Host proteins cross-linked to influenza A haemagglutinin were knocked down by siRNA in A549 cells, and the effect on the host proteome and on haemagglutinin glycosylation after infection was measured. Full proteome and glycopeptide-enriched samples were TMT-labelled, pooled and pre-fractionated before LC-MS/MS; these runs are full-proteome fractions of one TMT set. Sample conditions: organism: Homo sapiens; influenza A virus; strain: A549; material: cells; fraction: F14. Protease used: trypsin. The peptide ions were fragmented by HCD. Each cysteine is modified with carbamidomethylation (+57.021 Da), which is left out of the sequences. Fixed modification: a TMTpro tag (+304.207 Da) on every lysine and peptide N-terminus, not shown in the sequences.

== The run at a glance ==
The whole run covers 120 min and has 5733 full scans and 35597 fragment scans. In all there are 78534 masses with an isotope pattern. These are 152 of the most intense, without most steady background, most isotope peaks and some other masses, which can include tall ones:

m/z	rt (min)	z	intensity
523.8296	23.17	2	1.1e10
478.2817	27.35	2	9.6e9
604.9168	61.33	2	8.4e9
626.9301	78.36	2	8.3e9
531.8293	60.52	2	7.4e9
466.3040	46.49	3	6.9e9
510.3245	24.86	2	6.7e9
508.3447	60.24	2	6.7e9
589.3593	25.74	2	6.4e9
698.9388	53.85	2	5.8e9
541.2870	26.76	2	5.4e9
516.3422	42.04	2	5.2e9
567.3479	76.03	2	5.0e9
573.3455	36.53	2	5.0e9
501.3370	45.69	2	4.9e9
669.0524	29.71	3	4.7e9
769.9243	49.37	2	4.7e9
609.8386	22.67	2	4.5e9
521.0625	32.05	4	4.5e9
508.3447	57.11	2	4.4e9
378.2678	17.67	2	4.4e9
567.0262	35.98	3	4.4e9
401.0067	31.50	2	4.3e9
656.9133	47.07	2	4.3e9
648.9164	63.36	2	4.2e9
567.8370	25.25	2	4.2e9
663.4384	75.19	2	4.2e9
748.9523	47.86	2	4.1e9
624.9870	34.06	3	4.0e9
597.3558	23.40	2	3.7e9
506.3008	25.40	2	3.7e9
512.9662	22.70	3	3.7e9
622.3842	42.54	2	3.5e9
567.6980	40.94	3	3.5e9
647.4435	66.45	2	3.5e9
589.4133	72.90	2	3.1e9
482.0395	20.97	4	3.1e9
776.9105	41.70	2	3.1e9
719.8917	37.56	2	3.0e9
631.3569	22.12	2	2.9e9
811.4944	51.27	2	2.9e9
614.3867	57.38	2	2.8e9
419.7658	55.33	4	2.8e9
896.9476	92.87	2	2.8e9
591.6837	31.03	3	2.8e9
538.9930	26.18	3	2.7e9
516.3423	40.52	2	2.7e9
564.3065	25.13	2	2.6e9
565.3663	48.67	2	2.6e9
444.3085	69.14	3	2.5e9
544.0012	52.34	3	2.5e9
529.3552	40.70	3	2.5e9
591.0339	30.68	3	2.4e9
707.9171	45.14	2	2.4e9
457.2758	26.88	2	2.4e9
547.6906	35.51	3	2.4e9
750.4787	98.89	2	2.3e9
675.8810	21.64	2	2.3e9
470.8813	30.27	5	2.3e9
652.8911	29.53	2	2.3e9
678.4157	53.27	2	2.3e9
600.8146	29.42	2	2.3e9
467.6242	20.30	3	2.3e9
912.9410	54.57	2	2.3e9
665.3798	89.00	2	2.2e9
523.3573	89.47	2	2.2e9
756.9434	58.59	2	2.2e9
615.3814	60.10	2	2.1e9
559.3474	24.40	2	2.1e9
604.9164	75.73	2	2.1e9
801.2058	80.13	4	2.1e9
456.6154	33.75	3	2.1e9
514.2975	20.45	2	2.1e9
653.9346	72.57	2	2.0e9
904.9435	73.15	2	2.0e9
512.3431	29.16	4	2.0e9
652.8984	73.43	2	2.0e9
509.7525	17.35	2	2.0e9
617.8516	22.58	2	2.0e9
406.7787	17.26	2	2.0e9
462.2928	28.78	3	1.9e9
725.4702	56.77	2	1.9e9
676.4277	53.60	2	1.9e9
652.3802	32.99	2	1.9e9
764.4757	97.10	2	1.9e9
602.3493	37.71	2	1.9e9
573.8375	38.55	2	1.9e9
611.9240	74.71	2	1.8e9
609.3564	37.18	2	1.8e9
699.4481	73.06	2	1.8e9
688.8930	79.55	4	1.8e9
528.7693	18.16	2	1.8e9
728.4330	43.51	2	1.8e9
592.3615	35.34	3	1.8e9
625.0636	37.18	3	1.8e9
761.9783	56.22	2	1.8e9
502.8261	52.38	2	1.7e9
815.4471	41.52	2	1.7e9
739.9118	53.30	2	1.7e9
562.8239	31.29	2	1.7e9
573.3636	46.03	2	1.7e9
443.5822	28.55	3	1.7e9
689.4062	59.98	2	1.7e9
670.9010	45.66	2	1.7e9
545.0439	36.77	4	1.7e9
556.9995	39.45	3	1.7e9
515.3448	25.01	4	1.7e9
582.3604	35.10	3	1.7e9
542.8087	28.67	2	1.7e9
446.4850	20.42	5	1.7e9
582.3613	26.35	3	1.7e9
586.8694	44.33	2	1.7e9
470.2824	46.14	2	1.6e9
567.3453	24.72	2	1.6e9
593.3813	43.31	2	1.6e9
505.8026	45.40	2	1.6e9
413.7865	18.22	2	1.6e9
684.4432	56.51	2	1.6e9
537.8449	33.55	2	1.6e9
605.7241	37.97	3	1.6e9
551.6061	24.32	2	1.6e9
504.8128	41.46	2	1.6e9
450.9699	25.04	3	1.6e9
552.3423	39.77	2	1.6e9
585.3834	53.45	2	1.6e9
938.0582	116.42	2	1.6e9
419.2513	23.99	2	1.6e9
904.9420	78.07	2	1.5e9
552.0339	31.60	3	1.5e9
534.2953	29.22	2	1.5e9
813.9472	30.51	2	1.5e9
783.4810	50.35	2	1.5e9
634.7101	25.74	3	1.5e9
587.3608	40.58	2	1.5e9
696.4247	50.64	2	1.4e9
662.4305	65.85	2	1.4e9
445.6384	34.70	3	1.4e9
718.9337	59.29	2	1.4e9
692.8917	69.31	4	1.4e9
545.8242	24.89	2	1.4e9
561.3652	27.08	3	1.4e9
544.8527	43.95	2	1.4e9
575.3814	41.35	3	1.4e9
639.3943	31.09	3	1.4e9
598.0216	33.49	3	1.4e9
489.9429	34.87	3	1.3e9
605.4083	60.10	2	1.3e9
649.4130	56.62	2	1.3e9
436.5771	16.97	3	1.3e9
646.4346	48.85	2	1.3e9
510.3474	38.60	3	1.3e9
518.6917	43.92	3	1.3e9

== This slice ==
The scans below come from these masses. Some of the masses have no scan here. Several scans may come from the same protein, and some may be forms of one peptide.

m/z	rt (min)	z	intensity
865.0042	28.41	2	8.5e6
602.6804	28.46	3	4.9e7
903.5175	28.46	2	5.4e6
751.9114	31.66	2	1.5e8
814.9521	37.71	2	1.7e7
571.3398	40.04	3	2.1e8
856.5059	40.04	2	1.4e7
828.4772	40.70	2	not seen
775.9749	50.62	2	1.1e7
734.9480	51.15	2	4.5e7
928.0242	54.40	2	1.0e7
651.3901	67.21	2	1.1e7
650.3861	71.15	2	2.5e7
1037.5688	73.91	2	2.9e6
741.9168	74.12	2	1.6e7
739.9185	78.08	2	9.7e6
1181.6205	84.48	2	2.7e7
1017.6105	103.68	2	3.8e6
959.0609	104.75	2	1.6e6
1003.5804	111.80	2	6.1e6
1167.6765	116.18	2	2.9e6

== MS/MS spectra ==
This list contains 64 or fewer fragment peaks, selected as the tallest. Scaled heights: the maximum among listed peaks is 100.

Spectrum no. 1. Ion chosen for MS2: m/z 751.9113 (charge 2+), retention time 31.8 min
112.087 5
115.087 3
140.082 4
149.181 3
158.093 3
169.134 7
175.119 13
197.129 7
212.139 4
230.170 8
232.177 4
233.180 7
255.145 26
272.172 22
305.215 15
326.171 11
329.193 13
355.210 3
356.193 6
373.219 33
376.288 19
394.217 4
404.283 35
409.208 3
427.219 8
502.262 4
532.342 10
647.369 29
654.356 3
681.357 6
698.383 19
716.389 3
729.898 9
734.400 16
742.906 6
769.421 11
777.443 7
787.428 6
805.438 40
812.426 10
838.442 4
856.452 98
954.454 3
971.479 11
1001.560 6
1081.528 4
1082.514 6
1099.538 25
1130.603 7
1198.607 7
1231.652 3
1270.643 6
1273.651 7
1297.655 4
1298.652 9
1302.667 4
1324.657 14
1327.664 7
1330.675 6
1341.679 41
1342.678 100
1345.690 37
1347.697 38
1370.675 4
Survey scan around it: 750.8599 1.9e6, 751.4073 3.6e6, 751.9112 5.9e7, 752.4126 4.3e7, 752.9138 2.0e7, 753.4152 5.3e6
Fragment ions:
y1: 175.119
y2: 272.172
y3: 373.219
y4: 502.262
y6: 698.383
y7: 769.421
y8: 856.452
y9: 971.479
y10: 1099.538
b1: 404.283
b2: 532.342
b3: 647.369
b4: 734.400
b5: 805.438
b7: 1001.560
b8: 1130.603
b9: 1231.652
y1-NH3: 158.093
y2-NH3: 255.145
y3-H2O: 355.210
y3-NH3: 356.193
y6-NH3: 681.357
y8-H2O: 838.442
y9-NH3: 954.454
y10-H2O: 1081.528
y10-NH3: 1082.514
b4-H2O: 716.389
b5-H2O: 787.428
a1: 376.288
a5: 777.443
p-H2O++: 742.906
int. PV-CO: 169.134
int. PV: 197.129
int. PVE: 326.171
int. PVET: 427.219
Imm-R-NH3: 112.087
whole tag: 305.215
Best candidate: VQDSAPVETPR
Confidence: high
Source protein: Heme oxygenase 1 (HMOX1, P09601)

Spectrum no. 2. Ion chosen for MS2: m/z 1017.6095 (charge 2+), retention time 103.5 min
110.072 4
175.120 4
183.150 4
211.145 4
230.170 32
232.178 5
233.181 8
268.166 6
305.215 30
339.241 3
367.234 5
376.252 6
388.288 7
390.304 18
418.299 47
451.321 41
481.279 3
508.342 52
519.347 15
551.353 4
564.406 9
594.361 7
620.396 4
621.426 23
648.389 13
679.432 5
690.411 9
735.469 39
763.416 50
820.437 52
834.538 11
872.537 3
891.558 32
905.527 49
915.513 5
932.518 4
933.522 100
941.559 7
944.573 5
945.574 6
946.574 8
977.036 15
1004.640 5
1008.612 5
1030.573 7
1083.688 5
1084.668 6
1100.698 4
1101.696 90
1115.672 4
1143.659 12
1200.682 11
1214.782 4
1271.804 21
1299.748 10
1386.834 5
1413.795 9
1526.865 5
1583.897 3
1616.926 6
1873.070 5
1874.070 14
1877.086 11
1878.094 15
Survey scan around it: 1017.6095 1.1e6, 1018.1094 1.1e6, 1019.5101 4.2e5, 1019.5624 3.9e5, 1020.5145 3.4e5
Fragment ions:
y1: 451.321
y2: 508.342
y3: 621.426
y4: 735.469
y5: 834.538
y6: 891.558
y7: 1004.640
y8: 1101.696
y8++: 551.353
y9: 1214.782
y10: 1271.804
y11: 1386.834
y13: 1616.926
b1: 418.299
b2: 519.347
b3: 648.389
b4: 763.416
b5: 820.437
b6: 933.522
b7: 1030.573
b8: 1143.659
b9: 1200.682
b10: 1299.748
b11: 1413.795
b12: 1526.865
b13: 1583.897
y8-NH3: 1084.668
b6-H2O: 915.513
a1: 390.304
a3: 620.396
a6: 905.527
p-H2O++: 1008.612
int. LP-CO: 183.150
int. LP: 211.145
int. GLP: 268.166
int. PLGV: 367.234
int. PLGVN: 481.279
int. PLGVNL: 594.361
whole tag: 305.215
Best candidate: LTEDGLPLGVNLGK
Confidence: high
Source protein: Dihydroorotate dehydrogenase (quinone), mitochondrial (DHODH, Q02127)

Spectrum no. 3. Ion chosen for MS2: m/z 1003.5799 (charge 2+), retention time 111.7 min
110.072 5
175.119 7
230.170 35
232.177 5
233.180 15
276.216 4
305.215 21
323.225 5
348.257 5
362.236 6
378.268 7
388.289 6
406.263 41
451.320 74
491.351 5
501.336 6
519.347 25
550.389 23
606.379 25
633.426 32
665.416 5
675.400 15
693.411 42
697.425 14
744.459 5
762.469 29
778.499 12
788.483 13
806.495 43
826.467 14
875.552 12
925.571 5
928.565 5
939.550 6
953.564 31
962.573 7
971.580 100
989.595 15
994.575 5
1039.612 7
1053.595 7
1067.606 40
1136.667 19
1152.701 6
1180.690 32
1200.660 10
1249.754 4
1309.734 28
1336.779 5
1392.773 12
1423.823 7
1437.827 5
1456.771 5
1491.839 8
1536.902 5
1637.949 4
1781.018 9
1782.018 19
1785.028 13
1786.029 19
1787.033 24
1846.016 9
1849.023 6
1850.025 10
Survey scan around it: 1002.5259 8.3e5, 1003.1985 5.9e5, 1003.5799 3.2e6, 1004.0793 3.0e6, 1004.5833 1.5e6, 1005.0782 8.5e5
Fragment ions:
y1: 451.320
y2: 550.389
y3: 697.425
y4: 826.467
y5: 939.550
y6: 1053.595
y7: 1200.660
b1: 406.263
b2: 519.347
b3: 606.379
b4: 693.411
b5: 806.495
b6: 953.564
b7: 1067.606
b8: 1180.690
b9: 1309.734
b10: 1456.771
y3-CH4SO: 633.426
y4-CH4SO: 762.469
y5-CH4SO: 875.552
y6-CH4SO: 989.595
y7-CH4SO: 1136.667
y8-CH4SO: 1249.754
y9-CH4SO: 1336.779
y10-CH4SO: 1423.823
y11-CH4SO: 1536.902
b2-H2O: 501.336
b4-H2O: 675.400
b5-H2O: 788.483
b10-CH4SO: 1392.773
b11-CH4SO: 1491.839
a1: 378.268
a2: 491.351
a4: 665.416
a5: 778.499
a6: 925.571
a7: 1039.612
a8: 1152.701
p-CH4SO++: 971.580
p-H2O++: 994.575
whole tag: 305.215
Best candidate: TLSSIFNIEM[+15.9949]VK
Confidence: high
Source protein: ATP synthase mitochondrial F1 complex assembly factor 1 (ATPAF1, Q5TC12)

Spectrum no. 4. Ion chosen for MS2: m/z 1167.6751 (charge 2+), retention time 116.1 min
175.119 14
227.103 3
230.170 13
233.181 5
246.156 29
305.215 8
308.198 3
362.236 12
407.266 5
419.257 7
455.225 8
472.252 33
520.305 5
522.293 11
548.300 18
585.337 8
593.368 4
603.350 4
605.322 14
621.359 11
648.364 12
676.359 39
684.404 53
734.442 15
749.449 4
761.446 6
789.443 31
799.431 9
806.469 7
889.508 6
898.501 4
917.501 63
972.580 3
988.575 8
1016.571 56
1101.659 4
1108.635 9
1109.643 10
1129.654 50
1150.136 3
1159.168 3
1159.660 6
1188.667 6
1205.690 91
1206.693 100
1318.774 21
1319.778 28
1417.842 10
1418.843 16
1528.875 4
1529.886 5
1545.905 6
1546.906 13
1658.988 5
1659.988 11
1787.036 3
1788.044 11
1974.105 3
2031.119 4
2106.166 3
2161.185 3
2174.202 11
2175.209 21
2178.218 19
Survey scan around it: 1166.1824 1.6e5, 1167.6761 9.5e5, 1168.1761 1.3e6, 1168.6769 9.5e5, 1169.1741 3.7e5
Fragment ions:
y1: 175.119
y2: 246.156
y4: 472.252
y5: 585.337
y6: 684.404
y7: 799.431
y8: 898.501
y10: 1108.635
y11: 1205.690
y11++: 603.350
y12: 1318.774
y13: 1417.842
y14: 1545.905
y15: 1658.988
y17: 1787.036
b1: 362.236
b2: 419.257
b3: 548.300
b4: 605.322
b5: 676.359
b6: 789.443
b7: 917.501
b8: 1016.571
b9: 1129.654
y4-NH3: 455.225
y11-NH3: 1188.667
y14-NH3: 1528.875
b12-H2O: 1418.843
a3: 520.305
a5: 648.364
a6: 761.446
a7: 889.508
a8: 988.575
a9: 1101.659
p-NH3++: 1159.168
int. PE: 227.103
int. LPP: 308.198
int. VLPP: 407.266
int. PPLVD: 522.293
int. PPLVDV: 621.359
whole tag: 305.215
y10 M+1: 1109.643
p-NH3++ M+1: 1159.660
y11 M+1: 1206.693
y12 M+1: 1319.778
y14-NH3 M+1: 1529.886
Best candidate: GGEGALQVLPPLVDVIPEAR
Confidence: high
Source protein: Intraflagellar transport protein 56 (IFT56, A0AVF1)

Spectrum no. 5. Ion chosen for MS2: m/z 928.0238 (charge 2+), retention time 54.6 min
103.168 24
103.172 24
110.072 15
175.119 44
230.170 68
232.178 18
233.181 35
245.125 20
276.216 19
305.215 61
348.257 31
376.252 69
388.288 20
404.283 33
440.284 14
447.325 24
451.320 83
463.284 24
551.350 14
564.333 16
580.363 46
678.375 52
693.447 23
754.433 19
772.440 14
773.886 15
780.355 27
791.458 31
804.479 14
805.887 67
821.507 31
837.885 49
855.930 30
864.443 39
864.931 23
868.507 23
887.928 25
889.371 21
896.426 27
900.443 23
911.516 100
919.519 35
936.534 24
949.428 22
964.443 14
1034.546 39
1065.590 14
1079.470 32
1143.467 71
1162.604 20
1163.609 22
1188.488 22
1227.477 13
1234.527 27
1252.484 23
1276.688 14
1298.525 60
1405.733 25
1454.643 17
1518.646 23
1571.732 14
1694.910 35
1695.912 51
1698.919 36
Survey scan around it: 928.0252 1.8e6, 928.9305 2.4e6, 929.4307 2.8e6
Fragment ions:
y1: 451.320
y2: 580.363
y3: 693.447
y4: 821.507
y5: 936.534
b1: 376.252
b2: 463.284
b3: 564.333
b4: 678.375
b5: 791.458
b6: 919.519
b7: 1034.546
b8: 1162.604
y4-NH3: 804.479
a1: 348.257
whole tag: 305.215
b8 M+1: 1163.609
Best candidate: ASTNLQDQLEK
Confidence: high
Source protein: Double-stranded RNA-binding protein Staufen homolog 2 (STAU2, Q9NUL3)

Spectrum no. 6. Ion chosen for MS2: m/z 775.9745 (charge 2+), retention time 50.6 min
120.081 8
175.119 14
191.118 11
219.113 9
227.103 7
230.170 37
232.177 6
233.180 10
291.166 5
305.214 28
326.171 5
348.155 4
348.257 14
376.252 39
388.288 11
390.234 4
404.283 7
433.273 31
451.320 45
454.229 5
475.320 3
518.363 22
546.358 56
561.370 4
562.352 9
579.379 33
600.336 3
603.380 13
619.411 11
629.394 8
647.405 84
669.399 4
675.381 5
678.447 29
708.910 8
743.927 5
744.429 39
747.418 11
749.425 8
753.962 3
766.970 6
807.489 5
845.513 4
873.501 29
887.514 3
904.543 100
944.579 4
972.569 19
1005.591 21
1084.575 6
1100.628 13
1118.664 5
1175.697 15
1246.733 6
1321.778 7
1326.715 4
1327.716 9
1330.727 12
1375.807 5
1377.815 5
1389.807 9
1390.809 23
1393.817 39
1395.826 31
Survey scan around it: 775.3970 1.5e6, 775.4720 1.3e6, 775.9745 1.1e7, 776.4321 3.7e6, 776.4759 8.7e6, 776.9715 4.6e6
Fragment ions:
y1: 451.320
y2: 579.379
y3: 678.447
y4: 807.489
y5: 904.543
y6: 1005.591
y7: 1118.664
y8: 1175.697
b1: 376.252
b2: 433.273
b3: 546.358
b4: 647.405
b6: 873.501
b7: 972.569
b8: 1100.628
y2-H2O: 561.370
y2-NH3: 562.352
y5-NH3: 887.514
b4-H2O: 629.394
a1: 348.257
a3: 518.363
a4: 619.411
a7: 944.579
p-H2O++: 766.970
int. PE: 227.103
int. PEV: 326.171
int. PEVQ: 454.229
whole tag: 305.214
Best candidate: AGLTPEVQK
Confidence: high
Source protein: Bifunctional 3'-5' exonuclease/ATP-dependent helicase WRN (WRN, Q14191)

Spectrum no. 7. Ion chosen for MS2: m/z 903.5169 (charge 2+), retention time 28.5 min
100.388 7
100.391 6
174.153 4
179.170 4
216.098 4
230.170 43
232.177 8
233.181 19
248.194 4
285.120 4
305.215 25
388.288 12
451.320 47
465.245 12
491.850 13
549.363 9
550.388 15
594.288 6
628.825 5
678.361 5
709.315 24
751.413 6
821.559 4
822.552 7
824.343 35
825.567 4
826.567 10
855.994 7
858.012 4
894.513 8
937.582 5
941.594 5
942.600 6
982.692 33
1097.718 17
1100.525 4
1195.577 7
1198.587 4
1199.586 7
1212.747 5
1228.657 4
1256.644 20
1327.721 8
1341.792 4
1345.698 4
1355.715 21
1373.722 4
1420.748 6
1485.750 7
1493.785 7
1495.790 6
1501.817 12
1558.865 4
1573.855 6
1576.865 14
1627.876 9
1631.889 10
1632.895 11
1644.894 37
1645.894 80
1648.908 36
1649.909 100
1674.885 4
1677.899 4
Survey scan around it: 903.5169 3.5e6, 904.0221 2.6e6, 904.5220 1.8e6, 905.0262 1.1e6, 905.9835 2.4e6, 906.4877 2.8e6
Fragment ions:
y1: 451.320
y2: 550.388
y3: 982.692
y4: 1097.718
y4++: 549.363
y5: 1212.747
y6: 1341.792
b1: 465.245
b2: 594.288
b3: 709.315
b4: 824.343
b5: 1256.644
b5++: 628.825
b6: 1355.715
b6++: 678.361
a5: 1228.657
a6: 1327.721
p-H2O++: 894.513
whole tag: 305.215
Best candidate: CEDDKVK
Confidence: high
Source protein: Protein GOLM2 (GOLM2, Q6P4E1)

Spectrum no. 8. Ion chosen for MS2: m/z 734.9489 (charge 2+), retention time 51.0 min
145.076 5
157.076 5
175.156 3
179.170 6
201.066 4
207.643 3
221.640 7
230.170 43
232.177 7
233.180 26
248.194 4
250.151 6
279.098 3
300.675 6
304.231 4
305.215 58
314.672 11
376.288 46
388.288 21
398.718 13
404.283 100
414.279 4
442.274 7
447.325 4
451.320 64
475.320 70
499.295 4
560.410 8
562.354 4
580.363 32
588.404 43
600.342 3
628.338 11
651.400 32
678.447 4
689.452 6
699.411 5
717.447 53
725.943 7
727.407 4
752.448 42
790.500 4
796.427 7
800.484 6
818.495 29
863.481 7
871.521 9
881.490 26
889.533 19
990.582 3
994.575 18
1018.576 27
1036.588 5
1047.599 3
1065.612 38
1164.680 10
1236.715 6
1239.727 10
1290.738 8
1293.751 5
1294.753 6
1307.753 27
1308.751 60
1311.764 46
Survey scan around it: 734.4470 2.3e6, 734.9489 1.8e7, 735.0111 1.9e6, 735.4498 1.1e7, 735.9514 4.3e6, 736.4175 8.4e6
Fragment ions:
y1: 451.320
y2: 580.363
y3: 651.400
y4: 752.448
y5: 881.490
y6: 994.575
y7: 1065.612
b1: 404.283
b2: 475.320
b3: 588.404
b4: 717.447
b5: 818.495
b6: 889.533
b7: 1018.576
y2-H2O: 562.354
y5-H2O: 863.481
y7-H2O: 1047.599
b5-H2O: 800.484
b6-H2O: 871.521
a1: 376.288
a2: 447.325
a3: 560.410
a4: 689.452
a5: 790.500
a7: 990.582
p-H2O++: 725.943
whole tag: 305.215
Best candidate: VALETAEK
Confidence: high
Source protein: Active breakpoint cluster region-related protein (ABR, Q12979)

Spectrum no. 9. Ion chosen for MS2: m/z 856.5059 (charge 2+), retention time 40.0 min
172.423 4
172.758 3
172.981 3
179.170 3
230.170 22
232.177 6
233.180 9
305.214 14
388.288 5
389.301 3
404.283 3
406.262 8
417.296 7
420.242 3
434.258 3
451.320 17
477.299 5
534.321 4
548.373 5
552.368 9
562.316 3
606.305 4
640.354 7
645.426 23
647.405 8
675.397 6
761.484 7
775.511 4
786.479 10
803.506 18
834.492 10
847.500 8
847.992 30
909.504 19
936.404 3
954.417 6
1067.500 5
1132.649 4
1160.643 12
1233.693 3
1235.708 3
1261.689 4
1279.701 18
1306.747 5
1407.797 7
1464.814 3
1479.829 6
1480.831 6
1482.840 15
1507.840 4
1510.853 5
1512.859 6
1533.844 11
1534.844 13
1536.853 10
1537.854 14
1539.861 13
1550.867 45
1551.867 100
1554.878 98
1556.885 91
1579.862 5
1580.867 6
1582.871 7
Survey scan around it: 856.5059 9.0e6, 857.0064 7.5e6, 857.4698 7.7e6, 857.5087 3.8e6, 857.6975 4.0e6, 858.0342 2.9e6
Fragment ions:
y1: 451.320
y2: 552.368
y5: 909.504
y8: 1235.708
y9: 1306.747
b1: 406.262
b2: 477.299
b3: 534.321
b4: 647.405
b5: 803.506
b8: 1160.643
b9: 1261.689
b5-NH3: 786.479
a5: 775.511
a8: 1132.649
a9: 1233.693
p-H2O++: 847.500
p-NH3++: 847.992
whole tag: 305.214
Best candidate: TAGLRPMETK
Confidence: high
Source protein: Glycylpeptide N-tetradecanoyltransferase 1 (NMT1, P30419)

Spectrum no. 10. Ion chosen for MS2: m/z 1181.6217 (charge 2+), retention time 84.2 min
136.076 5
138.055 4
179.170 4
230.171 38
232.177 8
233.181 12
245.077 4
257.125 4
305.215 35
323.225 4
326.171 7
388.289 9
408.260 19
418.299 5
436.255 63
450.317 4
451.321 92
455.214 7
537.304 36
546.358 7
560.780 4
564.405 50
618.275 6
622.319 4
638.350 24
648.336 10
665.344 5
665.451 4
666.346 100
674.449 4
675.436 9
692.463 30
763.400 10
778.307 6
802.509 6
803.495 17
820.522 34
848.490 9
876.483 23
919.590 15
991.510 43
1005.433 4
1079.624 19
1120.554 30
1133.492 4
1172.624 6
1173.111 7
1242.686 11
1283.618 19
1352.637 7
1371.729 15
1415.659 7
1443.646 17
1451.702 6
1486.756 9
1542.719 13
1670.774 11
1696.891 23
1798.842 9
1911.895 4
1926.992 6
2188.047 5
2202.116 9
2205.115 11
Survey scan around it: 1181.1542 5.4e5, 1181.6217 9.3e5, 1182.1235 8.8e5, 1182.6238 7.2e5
Fragment ions: nothing assigned
Best candidate: no reliable match

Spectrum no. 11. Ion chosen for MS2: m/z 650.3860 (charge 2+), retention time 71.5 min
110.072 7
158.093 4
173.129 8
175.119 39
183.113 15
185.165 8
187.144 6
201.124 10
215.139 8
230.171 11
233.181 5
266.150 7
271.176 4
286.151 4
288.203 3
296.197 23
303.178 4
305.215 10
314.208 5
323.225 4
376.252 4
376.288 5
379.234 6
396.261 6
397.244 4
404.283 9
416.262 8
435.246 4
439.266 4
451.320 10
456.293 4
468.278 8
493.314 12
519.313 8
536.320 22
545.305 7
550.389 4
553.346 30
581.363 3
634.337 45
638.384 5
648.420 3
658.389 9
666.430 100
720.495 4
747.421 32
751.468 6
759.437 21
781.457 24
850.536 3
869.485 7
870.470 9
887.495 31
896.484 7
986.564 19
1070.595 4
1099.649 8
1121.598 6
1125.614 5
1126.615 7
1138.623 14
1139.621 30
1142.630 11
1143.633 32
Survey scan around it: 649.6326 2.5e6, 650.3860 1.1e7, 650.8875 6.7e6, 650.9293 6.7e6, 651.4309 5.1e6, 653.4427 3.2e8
Fragment ions:
y1: 175.119
y2: 288.203
y4: 456.293
y5: 553.346
y6: 666.430
y7: 781.457
y8: 896.484
b1: 404.283
b2: 519.313
b3: 634.337
b4: 747.421
y1-NH3: 158.093
y2-NH3: 271.176
y4-NH3: 439.266
y5-NH3: 536.320
a1: 376.288
int. PPA: 266.150
int. LPPA: 379.234
whole tag: 305.215
Best candidate: VDDLPPALR
Confidence: high
Source protein: Protein GOLM2 (GOLM2, Q6P4E1)

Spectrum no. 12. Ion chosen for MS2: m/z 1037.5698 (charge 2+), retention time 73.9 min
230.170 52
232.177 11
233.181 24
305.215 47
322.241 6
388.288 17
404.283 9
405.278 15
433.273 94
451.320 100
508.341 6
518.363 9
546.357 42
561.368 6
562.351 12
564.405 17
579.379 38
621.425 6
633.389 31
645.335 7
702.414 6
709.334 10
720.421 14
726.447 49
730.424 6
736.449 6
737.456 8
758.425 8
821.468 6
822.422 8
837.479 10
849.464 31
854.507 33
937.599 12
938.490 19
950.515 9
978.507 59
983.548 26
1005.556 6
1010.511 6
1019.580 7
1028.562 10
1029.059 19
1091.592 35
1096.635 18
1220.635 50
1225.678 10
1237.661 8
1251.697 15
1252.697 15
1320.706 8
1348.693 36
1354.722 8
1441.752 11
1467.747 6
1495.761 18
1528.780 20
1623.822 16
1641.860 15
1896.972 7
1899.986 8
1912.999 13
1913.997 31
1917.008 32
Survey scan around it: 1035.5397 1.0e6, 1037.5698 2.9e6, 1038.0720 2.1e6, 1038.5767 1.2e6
Fragment ions:
y1: 451.320
y2: 579.379
y3: 726.447
y4: 854.507
y5: 983.548
y6: 1096.635
y7: 1225.678
y8: 1354.722
y9: 1441.752
y10: 1528.780
y11: 1641.860
b1: 433.273
b2: 546.357
b3: 633.389
b4: 720.421
b5: 849.464
b6: 978.507
b7: 1091.592
b8: 1220.635
b9: 1348.693
b10: 1495.761
b11: 1623.822
y2-H2O: 561.368
y2-NH3: 562.351
y4-NH3: 837.479
b4-H2O: 702.414
a1: 405.278
a2: 518.363
a5: 821.468
a6: 950.515
a9: 1320.706
p-H2O++: 1028.562
p-NH3++: 1029.059
whole tag: 305.215
Best candidate: QLSSEELEQFQK
Confidence: high
Source protein: Isoleucine--tRNA ligase, cytoplasmic (IARS1, P41252)

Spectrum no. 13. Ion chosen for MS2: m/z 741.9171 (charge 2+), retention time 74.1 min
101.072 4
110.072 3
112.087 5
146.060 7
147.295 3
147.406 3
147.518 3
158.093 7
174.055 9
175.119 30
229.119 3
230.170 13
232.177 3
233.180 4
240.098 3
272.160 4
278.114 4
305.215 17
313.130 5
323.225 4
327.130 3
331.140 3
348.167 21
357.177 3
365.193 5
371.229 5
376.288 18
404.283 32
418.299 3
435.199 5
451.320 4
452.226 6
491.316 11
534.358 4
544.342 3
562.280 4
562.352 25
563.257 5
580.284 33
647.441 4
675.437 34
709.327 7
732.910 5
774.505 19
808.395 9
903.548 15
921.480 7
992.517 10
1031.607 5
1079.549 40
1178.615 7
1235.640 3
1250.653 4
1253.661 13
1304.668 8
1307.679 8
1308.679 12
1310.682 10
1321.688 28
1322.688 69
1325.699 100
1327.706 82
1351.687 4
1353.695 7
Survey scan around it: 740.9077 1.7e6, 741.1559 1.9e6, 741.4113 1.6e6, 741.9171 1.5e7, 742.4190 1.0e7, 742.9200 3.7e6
Fragment ions:
y1: 175.119
y2: 365.193
y3: 452.226
y4: 580.284
y5: 709.327
y6: 808.395
y7: 921.480
y8: 992.517
y9: 1079.549
b1: 404.283
b2: 491.316
b3: 562.352
b4: 675.437
b5: 774.505
b6: 903.548
b7: 1031.607
y1-NH3: 158.093
y2-NH3: 348.167
y3-NH3: 435.199
y4-H2O: 562.280
y4-NH3: 563.257
b3-H2O: 544.342
a1: 376.288
a3: 534.358
a4: 647.441
p-H2O++: 732.910
int. VE: 229.119
int. SAI: 272.160
int. SW[+3.9949]: 278.114
int. VEQ: 357.177
int. SAIV: 371.229
Imm-Q: 101.072
Imm-R-NH3: 112.087
whole tag: 305.215
Best candidate: VSAIVEQSW[+3.9949]R
Confidence: fairly high
Source protein: Ubiquitin-conjugating enzyme E2 A (UBE2A, P49459)

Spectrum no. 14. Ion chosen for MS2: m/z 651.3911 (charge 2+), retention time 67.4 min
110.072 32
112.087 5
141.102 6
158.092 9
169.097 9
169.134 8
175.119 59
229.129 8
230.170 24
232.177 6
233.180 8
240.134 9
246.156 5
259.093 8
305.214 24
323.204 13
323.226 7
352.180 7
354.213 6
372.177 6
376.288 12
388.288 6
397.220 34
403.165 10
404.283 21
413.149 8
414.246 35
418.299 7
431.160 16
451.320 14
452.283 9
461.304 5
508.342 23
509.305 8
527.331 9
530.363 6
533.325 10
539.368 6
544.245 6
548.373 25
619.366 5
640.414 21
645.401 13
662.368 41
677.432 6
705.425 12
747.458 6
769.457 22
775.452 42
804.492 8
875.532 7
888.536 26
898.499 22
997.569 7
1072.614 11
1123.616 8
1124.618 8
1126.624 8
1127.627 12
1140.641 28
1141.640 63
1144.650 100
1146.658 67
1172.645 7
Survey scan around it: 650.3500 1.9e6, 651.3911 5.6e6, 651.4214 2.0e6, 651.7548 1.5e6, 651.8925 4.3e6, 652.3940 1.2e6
Fragment ions:
y1: 175.119
y2: 246.156
y4: 414.246
y5: 527.331
y6: 640.414
y7: 769.457
y8: 898.499
b1: 404.283
b2: 533.325
b3: 662.368
b4: 775.452
b5: 888.536
y1-NH3: 158.092
y2-NH3: 229.129
y4-NH3: 397.220
a1: 376.288
a4: 747.458
int. PAA: 240.134
int. EEI: 372.177
Imm-R-NH3: 112.087
whole tag: 305.214
Best candidate: VEEIIPAAR
Confidence: high
Source protein: Ubiquitin carboxyl-terminal hydrolase 24 (USP24, Q9UPU5)

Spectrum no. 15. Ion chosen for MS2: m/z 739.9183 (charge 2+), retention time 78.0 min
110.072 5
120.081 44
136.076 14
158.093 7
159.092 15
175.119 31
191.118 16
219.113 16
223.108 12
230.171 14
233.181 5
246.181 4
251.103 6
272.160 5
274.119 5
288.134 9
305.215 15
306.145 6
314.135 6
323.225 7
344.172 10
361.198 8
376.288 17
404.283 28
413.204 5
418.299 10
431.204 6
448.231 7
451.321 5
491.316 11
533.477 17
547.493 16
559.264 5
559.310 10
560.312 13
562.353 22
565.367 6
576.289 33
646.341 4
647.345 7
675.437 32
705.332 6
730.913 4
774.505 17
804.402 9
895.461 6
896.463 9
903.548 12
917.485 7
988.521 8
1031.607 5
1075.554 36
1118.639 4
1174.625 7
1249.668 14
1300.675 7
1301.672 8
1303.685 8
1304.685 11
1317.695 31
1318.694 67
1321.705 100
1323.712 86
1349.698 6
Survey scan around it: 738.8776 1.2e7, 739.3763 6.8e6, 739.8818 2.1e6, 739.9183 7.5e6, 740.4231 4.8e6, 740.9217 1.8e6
Against scan 13, this peptide measures about 4.00 Da lighter. Recurring here: scan 13's b1, b2, b3, b4, b5, b6, b7 and y1. Shifted by that mass: that scan's y2 to 361.198, y3 to 448.231, y4 to 576.289, y5 to 705.332, y6 to 804.402.
Fragment ions:
y1: 175.119
y2: 361.198
y3: 448.231
y4: 576.289
y5: 705.332
y6: 804.402
y7: 917.485
y8: 988.521
y9: 1075.554
b1: 404.283
b2: 491.316
b3: 562.353
b4: 675.437
b5: 774.505
b6: 903.548
b7: 1031.607
b8: 1118.639
y1-NH3: 158.093
y2-NH3: 344.172
y3-NH3: 431.204
y4-NH3: 559.264
a1: 376.288
p-H2O++: 730.913
int. SAI: 272.160
Imm-W: 159.092
whole tag: 305.215
Best candidate: VSAIVEQSWR
Confidence: high
Source protein: Ubiquitin-conjugating enzyme E2 A (UBE2A, P49459)

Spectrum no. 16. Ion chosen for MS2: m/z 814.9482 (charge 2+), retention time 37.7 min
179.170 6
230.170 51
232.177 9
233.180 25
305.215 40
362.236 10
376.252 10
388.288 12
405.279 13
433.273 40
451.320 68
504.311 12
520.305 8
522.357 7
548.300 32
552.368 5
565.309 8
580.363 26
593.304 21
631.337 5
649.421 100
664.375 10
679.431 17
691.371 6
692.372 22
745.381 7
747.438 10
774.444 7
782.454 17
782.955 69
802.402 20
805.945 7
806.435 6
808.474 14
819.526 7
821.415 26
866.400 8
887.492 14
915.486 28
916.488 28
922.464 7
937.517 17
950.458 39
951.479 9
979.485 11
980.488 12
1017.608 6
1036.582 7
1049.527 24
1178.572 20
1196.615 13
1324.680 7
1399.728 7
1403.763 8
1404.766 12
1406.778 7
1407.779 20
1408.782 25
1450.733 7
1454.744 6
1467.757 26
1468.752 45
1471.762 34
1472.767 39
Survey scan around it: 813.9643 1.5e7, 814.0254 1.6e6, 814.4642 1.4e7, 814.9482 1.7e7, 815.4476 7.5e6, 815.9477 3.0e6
Fragment ions:
y1: 451.320
y2: 580.363
y3: 679.431
y4: 808.474
y5: 937.517
y6: 1036.582
y7: 1196.615
b1: 433.273
b2: 593.304
b3: 692.372
b4: 821.415
b5: 950.458
b6: 1049.527
b7: 1178.572
a1: 405.279
a2: 565.309
a3: 664.375
a5: 922.464
p-H2O++: 805.945
p-NH3++: 806.435
whole tag: 305.215
Best candidate: QCVEEVEK
Confidence: high
Source protein: Active breakpoint cluster region-related protein (ABR, Q12979)
Another precursor seems to contribute: GADM[+15.9949]NGLPTK, charge 2, m/z 814.45; its peaks: b3 548.300, y2 552.368, y3 649.421, y5 819.526, b6 866.400, b7 979.485

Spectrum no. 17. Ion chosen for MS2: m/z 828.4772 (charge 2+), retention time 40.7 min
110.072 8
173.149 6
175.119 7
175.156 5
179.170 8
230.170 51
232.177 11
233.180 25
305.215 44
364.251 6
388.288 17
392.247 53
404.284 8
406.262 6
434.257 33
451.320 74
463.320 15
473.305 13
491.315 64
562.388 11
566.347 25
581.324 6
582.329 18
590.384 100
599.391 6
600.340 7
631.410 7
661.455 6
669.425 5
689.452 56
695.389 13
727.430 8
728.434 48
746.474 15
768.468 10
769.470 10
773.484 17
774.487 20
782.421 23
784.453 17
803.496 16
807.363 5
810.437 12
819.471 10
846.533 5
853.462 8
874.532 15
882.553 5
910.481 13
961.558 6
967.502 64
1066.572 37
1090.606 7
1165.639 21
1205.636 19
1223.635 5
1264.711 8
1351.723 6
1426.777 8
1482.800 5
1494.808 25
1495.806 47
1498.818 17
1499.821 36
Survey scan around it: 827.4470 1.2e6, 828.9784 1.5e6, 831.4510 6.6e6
Fragment ions:
y1: 451.320
y2: 566.347
y3: 695.389
y4: 782.421
y5: 853.462
y6: 910.481
y7: 967.502
y8: 1066.572
y9: 1165.639
y10: 1264.711
b1: 392.247
b2: 491.315
b3: 590.384
b4: 689.452
b5: 746.474
b6: 803.496
b7: 874.532
b8: 961.558
b9: 1090.606
b10: 1205.636
b2-H2O: 473.305
a1: 364.251
a2: 463.320
a3: 562.388
a4: 661.455
a7: 846.533
p-H2O++: 819.471
whole tag: 305.215
Best candidate: SVVVGGASEDK
Confidence: high
Source protein: Cadherin EGF LAG seven-pass G-type receptor 1 (CELSR1, Q9NYQ6)

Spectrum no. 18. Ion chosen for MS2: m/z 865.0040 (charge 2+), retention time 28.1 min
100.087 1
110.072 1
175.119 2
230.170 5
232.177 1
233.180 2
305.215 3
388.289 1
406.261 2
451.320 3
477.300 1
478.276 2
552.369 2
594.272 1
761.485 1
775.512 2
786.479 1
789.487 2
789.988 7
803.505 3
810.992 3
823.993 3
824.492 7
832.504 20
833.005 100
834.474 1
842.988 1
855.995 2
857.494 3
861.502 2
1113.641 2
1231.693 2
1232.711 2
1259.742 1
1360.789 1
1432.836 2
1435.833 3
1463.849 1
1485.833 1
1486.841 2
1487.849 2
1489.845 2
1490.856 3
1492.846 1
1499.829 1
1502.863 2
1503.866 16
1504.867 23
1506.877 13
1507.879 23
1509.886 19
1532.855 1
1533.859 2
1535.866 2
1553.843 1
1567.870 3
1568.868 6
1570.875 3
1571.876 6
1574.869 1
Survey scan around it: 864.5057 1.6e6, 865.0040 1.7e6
Fragment ions:
y1: 451.320
y2: 552.369
b1: 406.261
b2: 477.300
b5: 803.505
y5-CH4SO: 861.502
b5-NH3: 786.479
a5: 775.512
p-CH4SO++: 832.504
p-NH3++: 855.995
whole tag: 305.215
p-CH4SO++ M+1: 833.005
Best candidate: TAGLRPM[+15.9949]ETK selected as M+1
Confidence: medium
Source protein: Glycylpeptide N-tetradecanoyltransferase 1 (NMT1, P30419), if the peptide is right

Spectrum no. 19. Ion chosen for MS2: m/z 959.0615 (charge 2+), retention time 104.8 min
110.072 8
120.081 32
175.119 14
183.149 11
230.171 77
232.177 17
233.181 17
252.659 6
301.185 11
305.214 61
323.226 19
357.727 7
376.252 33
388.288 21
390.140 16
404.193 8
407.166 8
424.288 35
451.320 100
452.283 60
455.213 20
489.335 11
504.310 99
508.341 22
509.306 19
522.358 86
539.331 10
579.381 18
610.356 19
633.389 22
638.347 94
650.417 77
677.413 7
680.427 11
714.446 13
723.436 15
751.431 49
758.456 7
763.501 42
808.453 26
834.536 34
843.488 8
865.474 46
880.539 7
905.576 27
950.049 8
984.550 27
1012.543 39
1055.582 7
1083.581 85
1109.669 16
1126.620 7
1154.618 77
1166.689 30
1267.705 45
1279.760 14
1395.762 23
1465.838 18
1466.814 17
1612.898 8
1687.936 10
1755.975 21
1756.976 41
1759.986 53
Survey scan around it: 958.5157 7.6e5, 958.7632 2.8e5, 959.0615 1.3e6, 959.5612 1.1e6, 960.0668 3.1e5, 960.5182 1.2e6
Fragment ions:
y1: 451.320
y2: 522.358
y3: 650.417
y4: 763.501
y5: 834.536
y6: 905.576
y8: 1109.669
y9: 1166.689
y10: 1279.760
y12: 1465.838
b1: 452.283
b2: 509.306
b3: 638.347
b4: 751.431
b5: 808.453
b6: 865.474
b7: 1012.543
b8: 1083.581
b9: 1154.618
b10: 1267.705
b11: 1395.762
y3-NH3: 633.389
a1: 424.288
a3: 610.356
a4: 723.436
a7: 984.550
a8: 1055.582
a9: 1126.620
p-H2O++: 950.049
Imm-F: 120.081
whole tag: 305.214
Best candidate: FGELGGFAAIQAK
Confidence: high
Source protein: Ubiquitin carboxyl-terminal hydrolase 24 (USP24, Q9UPU5)

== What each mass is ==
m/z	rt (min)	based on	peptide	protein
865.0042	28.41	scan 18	TAGLRPM[+15.9949]ETK selected as M+1 (uncertain)	NMT1, if the peptide is right
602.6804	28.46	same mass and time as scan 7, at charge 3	CEDDKVK	GOLM2
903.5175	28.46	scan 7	CEDDKVK	GOLM2
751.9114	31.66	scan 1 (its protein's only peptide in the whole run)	VQDSAPVETPR	HMOX1 (rests on one peptide)
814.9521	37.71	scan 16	QCVEEVEK	ABR
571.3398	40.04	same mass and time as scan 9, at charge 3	TAGLRPMETK	NMT1
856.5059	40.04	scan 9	TAGLRPMETK	NMT1
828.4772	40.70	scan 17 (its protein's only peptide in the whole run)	SVVVGGASEDK	CELSR1 (rests on one peptide)
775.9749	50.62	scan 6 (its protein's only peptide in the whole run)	AGLTPEVQK	WRN (rests on one peptide)
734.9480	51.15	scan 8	VALETAEK	ABR
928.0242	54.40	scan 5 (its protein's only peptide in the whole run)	ASTNLQDQLEK	STAU2 (rests on one peptide)
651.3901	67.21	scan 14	VEEIIPAAR	USP24
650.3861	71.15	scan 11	VDDLPPALR	GOLM2
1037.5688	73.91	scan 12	QLSSEELEQFQK	IARS1
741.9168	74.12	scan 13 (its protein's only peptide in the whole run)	VSAIVEQSW[+3.9949]R	UBE2A (rests on one peptide)
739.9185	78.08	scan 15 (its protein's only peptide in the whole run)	VSAIVEQSWR	UBE2A (rests on one peptide)
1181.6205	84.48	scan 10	unassigned	-
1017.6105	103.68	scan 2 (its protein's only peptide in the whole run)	LTEDGLPLGVNLGK	DHODH (rests on one peptide)
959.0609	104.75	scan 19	FGELGGFAAIQAK	USP24
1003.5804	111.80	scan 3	TLSSIFNIEM[+15.9949]VK	ATPAF1
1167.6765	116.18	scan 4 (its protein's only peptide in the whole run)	GGEGALQVLPPLVDVIPEAR	IFT56 (rests on one peptide)

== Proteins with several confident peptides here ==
- Scans 7 and 11: 2 peptides of Protein GOLM2 (GOLM2, Q6P4E1). These scans cover residues 105-111 and 262-270 of its 436 residues.
- Scans 8 and 16: 2 peptides of Active breakpoint cluster region-related protein (ABR, Q12979). These scans cover residues 193-200 and 666-673 of its 859 residues.
- Scans 14 and 19: 2 peptides of Ubiquitin carboxyl-terminal hydrolase 24 (USP24, Q9UPU5). These scans cover residues 288-300 and 1308-1316 of its 2620 residues.